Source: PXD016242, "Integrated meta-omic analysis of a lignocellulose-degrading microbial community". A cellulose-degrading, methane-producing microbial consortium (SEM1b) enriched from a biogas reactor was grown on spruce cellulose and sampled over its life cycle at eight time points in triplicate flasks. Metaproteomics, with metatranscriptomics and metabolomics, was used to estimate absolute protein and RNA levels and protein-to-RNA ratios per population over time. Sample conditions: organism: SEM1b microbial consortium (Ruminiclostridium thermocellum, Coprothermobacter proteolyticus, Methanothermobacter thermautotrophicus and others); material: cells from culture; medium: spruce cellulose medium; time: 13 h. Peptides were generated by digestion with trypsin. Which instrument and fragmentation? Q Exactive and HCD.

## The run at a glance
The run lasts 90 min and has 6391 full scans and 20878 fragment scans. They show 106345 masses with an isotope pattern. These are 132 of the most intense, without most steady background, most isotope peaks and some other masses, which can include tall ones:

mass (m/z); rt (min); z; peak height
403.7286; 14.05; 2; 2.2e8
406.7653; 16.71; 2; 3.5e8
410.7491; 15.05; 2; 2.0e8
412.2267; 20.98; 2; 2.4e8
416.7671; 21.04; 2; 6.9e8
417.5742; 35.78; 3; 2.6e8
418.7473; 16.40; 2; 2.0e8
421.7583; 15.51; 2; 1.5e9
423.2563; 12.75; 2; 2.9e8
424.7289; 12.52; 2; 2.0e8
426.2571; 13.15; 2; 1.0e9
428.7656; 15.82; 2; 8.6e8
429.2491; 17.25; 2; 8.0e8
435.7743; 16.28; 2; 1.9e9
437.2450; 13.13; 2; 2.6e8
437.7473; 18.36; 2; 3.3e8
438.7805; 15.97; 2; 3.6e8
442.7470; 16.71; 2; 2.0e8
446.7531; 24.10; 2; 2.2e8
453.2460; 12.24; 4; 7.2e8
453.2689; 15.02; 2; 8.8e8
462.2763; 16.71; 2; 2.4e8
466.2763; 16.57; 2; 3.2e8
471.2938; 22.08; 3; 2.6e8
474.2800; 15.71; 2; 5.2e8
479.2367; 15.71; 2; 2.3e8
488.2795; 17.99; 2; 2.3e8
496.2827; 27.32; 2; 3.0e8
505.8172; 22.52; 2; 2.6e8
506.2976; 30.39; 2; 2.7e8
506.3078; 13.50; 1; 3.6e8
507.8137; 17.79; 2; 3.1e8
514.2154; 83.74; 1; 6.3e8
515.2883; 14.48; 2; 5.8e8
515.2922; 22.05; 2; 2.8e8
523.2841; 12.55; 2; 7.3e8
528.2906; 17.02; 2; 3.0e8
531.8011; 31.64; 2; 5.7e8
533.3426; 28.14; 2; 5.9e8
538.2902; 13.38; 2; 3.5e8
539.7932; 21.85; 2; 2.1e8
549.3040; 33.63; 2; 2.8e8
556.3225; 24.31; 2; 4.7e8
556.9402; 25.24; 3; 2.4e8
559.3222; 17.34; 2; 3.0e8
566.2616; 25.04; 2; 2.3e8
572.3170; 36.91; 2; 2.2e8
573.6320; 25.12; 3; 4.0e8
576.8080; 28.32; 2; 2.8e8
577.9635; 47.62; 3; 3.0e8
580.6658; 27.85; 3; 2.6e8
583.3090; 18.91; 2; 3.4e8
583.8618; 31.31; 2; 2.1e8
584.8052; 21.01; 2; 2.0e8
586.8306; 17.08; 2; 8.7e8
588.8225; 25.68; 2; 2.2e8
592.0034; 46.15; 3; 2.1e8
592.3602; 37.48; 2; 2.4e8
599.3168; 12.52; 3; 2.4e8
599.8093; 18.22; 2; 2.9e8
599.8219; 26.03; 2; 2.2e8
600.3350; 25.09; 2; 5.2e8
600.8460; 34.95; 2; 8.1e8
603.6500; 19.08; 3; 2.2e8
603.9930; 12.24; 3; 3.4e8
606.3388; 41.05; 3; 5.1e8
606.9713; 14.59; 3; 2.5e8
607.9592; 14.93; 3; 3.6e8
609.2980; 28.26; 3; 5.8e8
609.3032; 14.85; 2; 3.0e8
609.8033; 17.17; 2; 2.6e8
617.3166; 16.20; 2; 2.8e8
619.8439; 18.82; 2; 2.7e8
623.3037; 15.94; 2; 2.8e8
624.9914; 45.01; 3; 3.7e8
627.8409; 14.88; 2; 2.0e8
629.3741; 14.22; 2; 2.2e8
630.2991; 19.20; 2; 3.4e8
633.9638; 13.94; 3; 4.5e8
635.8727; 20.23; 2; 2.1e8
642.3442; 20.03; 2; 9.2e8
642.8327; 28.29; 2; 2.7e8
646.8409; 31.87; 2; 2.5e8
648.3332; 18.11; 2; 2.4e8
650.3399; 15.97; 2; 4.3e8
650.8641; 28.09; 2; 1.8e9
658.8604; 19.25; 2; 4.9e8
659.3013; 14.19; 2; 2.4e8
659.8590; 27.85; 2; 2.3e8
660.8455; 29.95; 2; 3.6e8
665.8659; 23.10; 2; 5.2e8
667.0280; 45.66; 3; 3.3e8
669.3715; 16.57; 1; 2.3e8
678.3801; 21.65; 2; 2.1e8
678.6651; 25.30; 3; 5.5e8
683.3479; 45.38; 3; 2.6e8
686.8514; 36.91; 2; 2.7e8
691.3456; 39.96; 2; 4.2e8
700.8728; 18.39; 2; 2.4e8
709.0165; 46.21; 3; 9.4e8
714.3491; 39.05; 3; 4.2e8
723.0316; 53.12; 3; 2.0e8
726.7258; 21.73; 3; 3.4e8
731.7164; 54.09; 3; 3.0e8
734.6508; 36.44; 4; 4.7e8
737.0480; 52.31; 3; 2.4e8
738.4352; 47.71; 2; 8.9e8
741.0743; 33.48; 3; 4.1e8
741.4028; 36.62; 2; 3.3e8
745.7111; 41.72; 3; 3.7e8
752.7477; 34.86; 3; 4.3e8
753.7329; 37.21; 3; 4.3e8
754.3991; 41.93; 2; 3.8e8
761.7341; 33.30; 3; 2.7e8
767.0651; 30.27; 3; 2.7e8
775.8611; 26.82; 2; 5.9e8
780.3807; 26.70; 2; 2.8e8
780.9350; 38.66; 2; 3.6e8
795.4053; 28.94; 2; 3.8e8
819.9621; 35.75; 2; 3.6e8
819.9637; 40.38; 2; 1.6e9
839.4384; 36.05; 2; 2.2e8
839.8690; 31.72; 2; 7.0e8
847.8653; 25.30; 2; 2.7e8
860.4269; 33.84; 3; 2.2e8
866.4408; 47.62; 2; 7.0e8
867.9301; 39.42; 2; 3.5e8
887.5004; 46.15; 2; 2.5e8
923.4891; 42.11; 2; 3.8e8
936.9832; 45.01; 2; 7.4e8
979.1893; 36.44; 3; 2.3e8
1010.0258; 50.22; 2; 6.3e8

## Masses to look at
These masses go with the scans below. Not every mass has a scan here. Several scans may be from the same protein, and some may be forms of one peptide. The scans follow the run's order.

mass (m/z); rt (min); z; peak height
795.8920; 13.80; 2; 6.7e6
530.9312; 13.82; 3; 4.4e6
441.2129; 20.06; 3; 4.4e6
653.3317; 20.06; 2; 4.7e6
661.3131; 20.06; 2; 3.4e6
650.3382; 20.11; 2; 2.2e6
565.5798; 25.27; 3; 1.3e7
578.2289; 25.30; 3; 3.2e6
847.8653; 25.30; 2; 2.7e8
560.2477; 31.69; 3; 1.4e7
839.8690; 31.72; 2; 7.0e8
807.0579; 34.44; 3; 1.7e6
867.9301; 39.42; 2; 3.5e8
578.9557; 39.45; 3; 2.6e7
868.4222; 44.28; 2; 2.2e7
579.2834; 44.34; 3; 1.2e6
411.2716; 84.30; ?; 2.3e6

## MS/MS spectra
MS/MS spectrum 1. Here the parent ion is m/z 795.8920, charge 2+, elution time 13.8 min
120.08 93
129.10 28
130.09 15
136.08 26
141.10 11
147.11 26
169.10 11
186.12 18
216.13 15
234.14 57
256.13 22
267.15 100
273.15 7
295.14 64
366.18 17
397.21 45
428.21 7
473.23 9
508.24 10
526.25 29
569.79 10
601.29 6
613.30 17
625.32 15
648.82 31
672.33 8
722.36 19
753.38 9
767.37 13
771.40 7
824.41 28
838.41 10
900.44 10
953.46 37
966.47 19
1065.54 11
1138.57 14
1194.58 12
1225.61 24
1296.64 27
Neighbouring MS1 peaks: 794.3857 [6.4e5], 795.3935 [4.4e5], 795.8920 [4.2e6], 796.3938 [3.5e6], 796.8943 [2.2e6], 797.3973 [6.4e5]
Ions assigned:
  147.11 y1 +K
  234.14 y2 +S
  397.21 y3 +Y
  526.25 y4 +E
  625.32 y5 +V
  753.38 y6 +Q
  824.41 y7 +A
  953.46 y8 +E
  1138.57 y9 +K[+57.0215]
  569.79 y9^2
  1225.61 y10 +S
  613.30 y10^2
  1296.64 y11 +A
  648.82 y11^2
  722.36 y12^2 +F
  295.14 b2 +FF
  366.18 b3 +A
  767.37 b6 +SK[+57.0215]E
  838.41 b7 +A
  966.47 b8 +Q
  1065.54 b9 +V
  1194.58 b10 +E
  129.10 y1-H2O
  130.09 y1-NH3
  216.13 y2-H2O
  508.24 y4-H2O
  267.15 a2
  273.15 int(SK[+57.0215])
  428.21 int(EAQV)
  473.23 int(ASK[+57.0215]E)
  120.08 F immonium
  136.08 Y immonium
Best candidate: FFASK[+57.0215]EAQVEYSK 0.90
From: Extracellular solute-binding protein family 1 (Cthe_1020, A3DE73, Acetivibrio thermocellus)

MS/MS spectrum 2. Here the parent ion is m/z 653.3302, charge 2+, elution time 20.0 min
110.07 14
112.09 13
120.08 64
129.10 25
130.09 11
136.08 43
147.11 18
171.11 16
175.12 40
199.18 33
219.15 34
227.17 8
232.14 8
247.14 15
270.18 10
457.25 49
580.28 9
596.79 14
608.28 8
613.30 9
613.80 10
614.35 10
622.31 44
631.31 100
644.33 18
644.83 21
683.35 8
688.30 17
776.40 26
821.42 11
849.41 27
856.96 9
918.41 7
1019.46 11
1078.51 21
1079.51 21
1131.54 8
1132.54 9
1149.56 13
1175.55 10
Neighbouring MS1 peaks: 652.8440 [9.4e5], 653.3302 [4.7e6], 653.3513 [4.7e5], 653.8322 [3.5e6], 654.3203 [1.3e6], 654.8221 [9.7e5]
Ions assigned:
  175.12 y1 +R
  232.14 y2 +G
  457.25 y5 +GPA
  608.28 y6 +E[+21.9819]
  596.79 y12^2
  171.11 b2 +IG
  270.18 b3 +V
  849.41 b8
  1131.54 b12
  688.30 y7-NH3
  918.41 y9-NH3
  1019.46 y10-NH3
  1175.55 y12-NH3
  821.42 a8
  644.33 parent-H2O^2
  112.09 R-NH3 immonium
  644.83 parent-H2O^2 isotope
  1132.54 b12 isotope
Best candidate: IGVTMVPEGPAGR with a sodium ion in place of a proton (+21.982 Da) (unlocalised) 0.90
From: Extracellular solute-binding protein family 1 (Cthe_1020, A3DE73, Acetivibrio thermocellus)

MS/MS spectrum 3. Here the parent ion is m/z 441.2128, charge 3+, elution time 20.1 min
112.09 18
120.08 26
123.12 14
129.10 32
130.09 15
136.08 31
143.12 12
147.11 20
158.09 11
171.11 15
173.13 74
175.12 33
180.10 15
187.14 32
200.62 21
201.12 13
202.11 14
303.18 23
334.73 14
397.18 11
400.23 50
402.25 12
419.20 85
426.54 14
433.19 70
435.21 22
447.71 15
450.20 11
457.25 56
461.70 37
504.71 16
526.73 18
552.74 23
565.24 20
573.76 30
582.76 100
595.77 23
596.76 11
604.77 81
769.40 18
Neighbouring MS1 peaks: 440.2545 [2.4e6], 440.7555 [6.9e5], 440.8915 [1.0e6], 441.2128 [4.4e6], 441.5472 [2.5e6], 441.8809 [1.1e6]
Compared with scan 2, the neutral mass is about 15.97 Da heavier. Shared peaks include scan 2's b2, y1 and y5. Moved by the same mass, divided by the ion's charge: that scan's y12^2 to 604.77.
Ions assigned:
  175.12 y1 +R
  303.18 y3 +AG
  400.23 y4 +P
  200.62 y4^2
  457.25 y5 +G
  526.73 y10^2
  604.77 y12^2 +GV
  171.11 b2 +IG
  158.09 y1-NH3
  595.77 y12-H2O^2
  143.12 a2
  435.21 parent-H2O^3
  112.09 R-NH3 immonium
Best candidate: IGVTMVPEGPAGR with a calcium ion in place of two protons (+37.947 Da); the site is not settled 0.90
From: Extracellular solute-binding protein family 1 (Cthe_1020, A3DE73, Acetivibrio thermocellus)

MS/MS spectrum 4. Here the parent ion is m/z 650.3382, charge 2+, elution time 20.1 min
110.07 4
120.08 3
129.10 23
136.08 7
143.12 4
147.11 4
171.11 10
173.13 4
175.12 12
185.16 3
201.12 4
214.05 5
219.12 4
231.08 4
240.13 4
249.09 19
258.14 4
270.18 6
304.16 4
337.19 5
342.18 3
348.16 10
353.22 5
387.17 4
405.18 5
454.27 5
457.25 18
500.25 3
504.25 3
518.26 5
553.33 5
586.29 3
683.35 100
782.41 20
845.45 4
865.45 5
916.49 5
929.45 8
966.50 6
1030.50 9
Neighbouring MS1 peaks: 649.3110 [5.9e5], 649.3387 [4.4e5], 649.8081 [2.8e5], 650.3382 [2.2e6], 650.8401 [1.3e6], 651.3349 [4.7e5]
Compared with scan 2, the neutral mass is about 5.98 Da lighter. Shared peaks include that scan's b2, b3, y1 and y5.
Ions assigned:
  175.12 y1 +R
  457.25 y5
  586.29 y6 +E
  683.35 y7 +P
  342.18 y7^2
  782.41 y8 +V
  929.45 y9 +M[+15.9949]
  1030.50 y10 +T
  171.11 b2 +IG
  270.18 b3 +V
  518.26 b5 +TM[+15.9949]
  865.45 y9-CH4SO
  966.50 y10-CH4SO
  353.22 b4-H2O
  454.27 b5-CH4SO
  500.25 b5-H2O
  553.33 b6-CH4SO
  143.12 a2
  173.13 int(VT-CO)
  201.12 int(VT)
  231.08 int(TM[+15.9949]-H2O)
  240.13 int(GVT-H2O)
  249.09 int(TM[+15.9949])
  258.14 int(GVT)
  348.16 int(VTM[+15.9949])
  405.18 int(GVTM[+15.9949])
Best candidate: IGVTM[+15.9949]VPEGPAGR 0.99
From: Extracellular solute-binding protein family 1 (Cthe_1020, A3DE73, Acetivibrio thermocellus)

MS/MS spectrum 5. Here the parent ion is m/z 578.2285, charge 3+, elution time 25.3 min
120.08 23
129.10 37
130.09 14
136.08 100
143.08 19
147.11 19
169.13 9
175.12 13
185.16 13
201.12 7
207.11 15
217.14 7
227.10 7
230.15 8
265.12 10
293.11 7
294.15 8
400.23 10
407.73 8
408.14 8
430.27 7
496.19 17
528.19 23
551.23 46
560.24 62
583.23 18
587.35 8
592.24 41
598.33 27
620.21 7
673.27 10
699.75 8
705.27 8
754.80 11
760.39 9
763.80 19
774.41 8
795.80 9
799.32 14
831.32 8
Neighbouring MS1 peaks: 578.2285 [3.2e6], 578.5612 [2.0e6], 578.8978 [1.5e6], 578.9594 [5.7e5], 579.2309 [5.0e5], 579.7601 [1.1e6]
Ions assigned:
  147.11 y1 +K
  294.15 y2 +M[+15.9949]
  592.24 y9^2
  795.80 y12^2 +YED
  831.32 y13^2 +A
  143.08 b2 +AA
  129.10 y1-H2O
  130.09 y1-NH3
  230.15 y2-CH4SO
  430.27 y4-CH4SO
  560.24 y9-CH4SO^2
  583.23 y9-H2O^2
  705.27 y11-H2O^2
  763.80 y12-CH4SO^2
  799.32 y13-CH4SO^2
  408.14 int(YED)
  120.08 F immonium
  136.08 Y immonium
Best candidate: AAYEDPYFEDSLM[+15.9949]K with a calcium ion in place of two protons (+37.947 Da) (unlocalised) 0.40; else something unlisted 0.60
From: Extracellular solute-binding protein family 1 (Cthe_1020, A3DE73, Acetivibrio thermocellus), if the peptide is right

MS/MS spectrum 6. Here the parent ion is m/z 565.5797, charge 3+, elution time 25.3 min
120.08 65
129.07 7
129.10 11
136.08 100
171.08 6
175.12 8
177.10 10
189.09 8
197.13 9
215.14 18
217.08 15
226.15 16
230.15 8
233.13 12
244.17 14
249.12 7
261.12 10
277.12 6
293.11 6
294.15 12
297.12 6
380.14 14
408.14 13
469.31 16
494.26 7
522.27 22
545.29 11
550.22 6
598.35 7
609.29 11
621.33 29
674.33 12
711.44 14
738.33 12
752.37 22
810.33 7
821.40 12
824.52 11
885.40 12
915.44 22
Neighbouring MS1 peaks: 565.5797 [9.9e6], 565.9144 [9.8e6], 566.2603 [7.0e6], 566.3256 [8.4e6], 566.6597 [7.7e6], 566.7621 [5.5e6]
Ions assigned:
  294.15 y2 +M[+15.9949]K
  494.26 y4 +SL
  609.29 y5 +D
  738.33 y6 +E
  885.40 y7 +F
  550.22 b5
  810.33 b7 +PY
  129.10 y1-H2O
  230.15 y2-CH4SO
  545.29 y5-CH4SO
  674.33 y6-CH4SO
  821.40 y7-CH4SO
  408.14 int(YED)
  120.08 F immonium
  136.08 Y immonium
Best candidate: AAYEDPYFEDSLM[+15.9949]K 0.90
From: Extracellular solute-binding protein family 1 (Cthe_1020, A3DE73, Acetivibrio thermocellus)
Probable co-eluting peptide: TDYMVAFER/2 at m/z 566.26, with y1 175.12, b2 217.08, b3 380.14, y4 522.27, y5 621.33, y6 752.37, y7 915.44

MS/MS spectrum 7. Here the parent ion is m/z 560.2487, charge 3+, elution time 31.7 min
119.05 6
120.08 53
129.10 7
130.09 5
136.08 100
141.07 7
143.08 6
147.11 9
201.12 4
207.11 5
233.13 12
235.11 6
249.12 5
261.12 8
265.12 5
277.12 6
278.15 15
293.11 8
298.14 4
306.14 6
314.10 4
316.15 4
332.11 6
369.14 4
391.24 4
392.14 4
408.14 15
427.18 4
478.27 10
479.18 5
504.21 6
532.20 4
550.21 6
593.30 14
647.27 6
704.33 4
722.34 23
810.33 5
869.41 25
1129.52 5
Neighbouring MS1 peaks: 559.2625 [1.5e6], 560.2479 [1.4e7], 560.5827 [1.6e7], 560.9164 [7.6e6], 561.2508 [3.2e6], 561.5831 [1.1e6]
Compared with scan 6, the neutral mass is about 15.99 Da lighter. Shared peaks include scan 6's b5 and b7. Shifted by that mass: scan 6's y2 to 278.15, y4 to 478.27, y5 to 593.30, y6 to 722.34, y7 to 869.41.
Ions assigned:
  147.11 y1 +K
  278.15 y2 +M
  391.24 y3 +L
  478.27 y4 +S
  593.30 y5 +D
  722.34 y6 +E
  869.41 y7 +F
  1129.52 y9 +PY
  143.08 b2 +AA
  306.14 b3 +Y
  550.21 b5 +ED
  647.27 b6 +P
  810.33 b7 +Y
  129.10 y1-H2O
  130.09 y1-NH3
  261.12 y2-NH3
  704.33 y6-H2O
  532.20 b5-H2O
  201.12 int(SL)
  207.11 int(AY-CO)
  235.11 int(AY)
  249.12 int(FE-CO)
  265.12 int(YE-CO)
  277.12 int(FE)
  293.11 int(YE)
  298.14 int(DSL-H2O)
  314.10 int(EDS-H2O)
  316.15 int(DSL)
  332.11 int(EDS)
  392.14 int(FED)
  408.14 int(YED)
  479.18 int(AYED)
  120.08 F immonium
  136.08 Y immonium
Best candidate: AAYEDPYFEDSLMK 0.99
From: Extracellular solute-binding protein family 1 (Cthe_1020, A3DE73, Acetivibrio thermocellus)

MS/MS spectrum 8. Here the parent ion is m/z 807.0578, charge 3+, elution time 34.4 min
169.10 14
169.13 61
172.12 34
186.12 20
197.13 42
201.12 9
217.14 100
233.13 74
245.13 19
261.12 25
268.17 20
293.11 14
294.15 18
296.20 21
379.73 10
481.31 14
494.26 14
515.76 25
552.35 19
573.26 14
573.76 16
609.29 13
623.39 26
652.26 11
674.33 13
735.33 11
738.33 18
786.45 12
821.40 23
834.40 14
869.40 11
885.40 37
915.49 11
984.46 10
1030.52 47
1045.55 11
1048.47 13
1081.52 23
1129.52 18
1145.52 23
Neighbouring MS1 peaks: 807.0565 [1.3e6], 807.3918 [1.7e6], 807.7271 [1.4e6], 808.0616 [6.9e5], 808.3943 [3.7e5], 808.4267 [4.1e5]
Ions assigned:
  294.15 y2 +M[+15.9949]K
  494.26 y4 +SL
  609.29 y5 +D
  738.33 y6 +E
  885.40 y7 +F
  1048.47 y8 +Y
  1145.52 y9 +P
  573.26 y9^2
  245.13 b2 +ML
  674.33 y6-CH4SO
  821.40 y7-CH4SO
  984.46 y8-CH4SO
  1081.52 y9-CH4SO
  217.14 a2
  296.20 int(PVV)
  481.31 int(PVVK[+57.0215])
  552.35 int(PVVK[+57.0215]A)
  623.39 int(PVVK[+57.0215]AA)
  652.26 int(PYFED)
  573.76 y9^2 isotope
Best candidate: MLPVVK[+57.0215]AAYEDPYFEDSLM[+15.9949]K 0.30; else something unlisted 0.70
From: Extracellular solute-binding protein family 1 (Cthe_1020, A3DE73, Acetivibrio thermocellus), if the peptide is right

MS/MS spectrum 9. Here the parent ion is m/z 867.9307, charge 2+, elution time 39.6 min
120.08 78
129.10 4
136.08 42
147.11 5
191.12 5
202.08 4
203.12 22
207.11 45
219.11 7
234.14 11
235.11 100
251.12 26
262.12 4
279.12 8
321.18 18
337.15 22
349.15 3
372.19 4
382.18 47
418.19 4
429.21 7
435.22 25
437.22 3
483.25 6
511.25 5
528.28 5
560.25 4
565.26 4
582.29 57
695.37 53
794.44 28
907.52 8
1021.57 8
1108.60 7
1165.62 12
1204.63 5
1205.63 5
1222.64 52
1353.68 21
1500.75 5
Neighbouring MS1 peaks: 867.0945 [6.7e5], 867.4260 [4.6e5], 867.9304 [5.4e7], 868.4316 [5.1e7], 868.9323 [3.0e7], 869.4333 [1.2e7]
Ions assigned:
  147.11 y1 +K
  234.14 y2 +S
  321.18 y3 +S
  435.22 y4 +N
  582.29 y5 +F
  695.37 y6 +I
  794.44 y7 +V
  907.52 y8 +L
  1021.57 y9 +N
  1108.60 y10 +S
  1165.62 y11 +G
  1222.64 y12 +G
  1353.68 y13 +M
  1500.75 y14 +F
  235.11 b2 +YA
  382.18 b3 +F
  129.10 y1-H2O
  418.19 y4-NH3
  565.26 y5-NH3
  1204.63 y12-H2O
  207.11 a2
  191.12 int(AF-CO)
  202.08 int(SN)
  219.11 int(AF)
  251.12 int(FM-CO)
  262.12 int(FN)
  279.12 int(FM)
  349.15 int(FNS)
  372.19 int(GSNL)
  120.08 F immonium
  136.08 Y immonium
  1205.63 y12-H2O isotope
Best candidate: YAFMGGSNLVIFNSSK 0.99
From: Extracellular solute-binding protein family 1 (Cthe_1020, A3DE73, Acetivibrio thermocellus)

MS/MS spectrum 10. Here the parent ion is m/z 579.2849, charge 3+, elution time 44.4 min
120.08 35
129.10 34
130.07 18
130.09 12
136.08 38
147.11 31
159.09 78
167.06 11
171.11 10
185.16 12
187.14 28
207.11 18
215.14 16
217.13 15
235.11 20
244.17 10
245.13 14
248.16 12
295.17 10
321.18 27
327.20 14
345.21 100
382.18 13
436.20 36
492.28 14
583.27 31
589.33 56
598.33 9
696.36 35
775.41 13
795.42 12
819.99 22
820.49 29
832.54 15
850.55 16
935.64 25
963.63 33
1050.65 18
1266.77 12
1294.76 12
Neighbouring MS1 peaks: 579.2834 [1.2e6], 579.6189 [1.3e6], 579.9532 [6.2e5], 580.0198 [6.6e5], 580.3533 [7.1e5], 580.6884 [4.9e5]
Compared with scan 9, the neutral mass is about 0.99 Da heavier. Recurring here: that scan's b2, b3, y1 and y3. Shifted by that mass: scan 9's y4 to 436.20, y5 to 583.27, y6 to 696.36, y7 to 795.42.
Ions assigned:
  147.11 y1 +K
  321.18 y3 +SS
  436.20 y4 +N[+0.9840]
  583.27 y5 +F
  696.36 y6 +I
  795.42 y7 +V
  235.11 b2 +YA
  382.18 b3 +F
  129.10 y1-H2O
  130.09 y1-NH3
  207.11 a2
  327.20 int(NLV)
  120.08 F immonium
  136.08 Y immonium
Best candidate: YAFMGGSNLVIFN[+0.9840]SSK 0.99
From: Extracellular solute-binding protein family 1 (Cthe_1020, A3DE73, Acetivibrio thermocellus)

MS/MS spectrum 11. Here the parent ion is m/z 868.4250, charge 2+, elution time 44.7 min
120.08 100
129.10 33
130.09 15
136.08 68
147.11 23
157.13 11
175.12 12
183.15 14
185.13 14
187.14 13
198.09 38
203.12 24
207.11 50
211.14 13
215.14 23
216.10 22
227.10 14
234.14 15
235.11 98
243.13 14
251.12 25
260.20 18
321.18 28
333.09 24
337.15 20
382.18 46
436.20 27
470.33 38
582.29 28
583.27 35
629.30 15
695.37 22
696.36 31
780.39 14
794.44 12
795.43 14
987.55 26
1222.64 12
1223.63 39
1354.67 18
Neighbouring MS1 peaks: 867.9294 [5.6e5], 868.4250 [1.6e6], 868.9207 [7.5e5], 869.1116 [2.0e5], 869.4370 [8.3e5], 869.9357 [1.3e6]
The same neutral mass as scan 10, at another charge and at about the same time. The peaks in common include scan 10's b2, b3, y1, y3, y4, y5, y6 and y7.
Ions assigned:
  147.11 y1 +K
  234.14 y2 +S
  321.18 y3 +S
  436.20 y4 +N[+0.9840]
  583.27 y5 +F
  696.36 y6 +I
  795.43 y7 +V
  1223.63 y12
  1354.67 y13 +M
  235.11 b2 +YA
  382.18 b3 +F
  129.10 y1-H2O
  130.09 y1-NH3
  207.11 a2
  120.08 F immonium
  136.08 Y immonium
Best candidate: YAFMGGSNLVIFN[+0.9840]SSK 0.95
From: Extracellular solute-binding protein family 1 (Cthe_1020, A3DE73, Acetivibrio thermocellus)

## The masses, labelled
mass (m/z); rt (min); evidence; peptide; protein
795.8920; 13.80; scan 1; FFASK[+57.0215]EAQVEYSK; Extracellular solute-binding protein family 1 (A3DE73)
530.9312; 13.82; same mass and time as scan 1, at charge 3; FFASK[+57.0215]EAQVEYSK; Extracellular solute-binding protein family 1 (A3DE73)
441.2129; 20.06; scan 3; IGVTMVPEGPAGR plus a calcium ion in place of two protons (+37.947 Da), site not determined; Extracellular solute-binding protein family 1 (A3DE73)
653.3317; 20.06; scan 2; IGVTMVPEGPAGR, carrying a sodium ion in place of a proton (+21.982 Da) at an undetermined site; Extracellular solute-binding protein family 1 (A3DE73)
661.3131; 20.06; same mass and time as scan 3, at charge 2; IGVTMVPEGPAGR with a calcium ion in place of two protons (+37.947 Da); the site is not settled; Extracellular solute-binding protein family 1 (A3DE73)
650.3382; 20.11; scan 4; IGVTM[+15.9949]VPEGPAGR; Extracellular solute-binding protein family 1 (A3DE73)
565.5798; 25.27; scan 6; AAYEDPYFEDSLM[+15.9949]K; Extracellular solute-binding protein family 1 (A3DE73)
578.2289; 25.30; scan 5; AAYEDPYFEDSLM[+15.9949]K + a calcium ion in place of two protons (+37.947 Da) (site open) (only a guess); Extracellular solute-binding protein family 1 (A3DE73), if the peptide is right
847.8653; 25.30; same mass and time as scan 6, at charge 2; AAYEDPYFEDSLM[+15.9949]K; Extracellular solute-binding protein family 1 (A3DE73)
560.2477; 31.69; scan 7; AAYEDPYFEDSLMK; Extracellular solute-binding protein family 1 (A3DE73)
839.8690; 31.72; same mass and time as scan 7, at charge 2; AAYEDPYFEDSLMK; Extracellular solute-binding protein family 1 (A3DE73)
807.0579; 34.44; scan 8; MLPVVK[+57.0215]AAYEDPYFEDSLM[+15.9949]K (only a guess); Extracellular solute-binding protein family 1 (A3DE73), if the peptide is right
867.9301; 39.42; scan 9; YAFMGGSNLVIFNSSK; Extracellular solute-binding protein family 1 (A3DE73)
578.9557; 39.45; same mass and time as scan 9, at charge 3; YAFMGGSNLVIFNSSK; Extracellular solute-binding protein family 1 (A3DE73)
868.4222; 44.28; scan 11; YAFMGGSNLVIFN[+0.9840]SSK; Extracellular solute-binding protein family 1 (A3DE73)
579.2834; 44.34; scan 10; YAFMGGSNLVIFN[+0.9840]SSK; Extracellular solute-binding protein family 1 (A3DE73)
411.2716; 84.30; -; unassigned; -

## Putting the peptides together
- Scans 1, 2, 3, 4, 6, 7, 9, 10 and 11: 4 peptides of Extracellular solute-binding protein family 1 (Cthe_1020, A3DE73, Acetivibrio thermocellus). These scans cover residues 316-344, 355-367 and 377-390 of its 459 residues. Scans 5 and 8 may belong here too.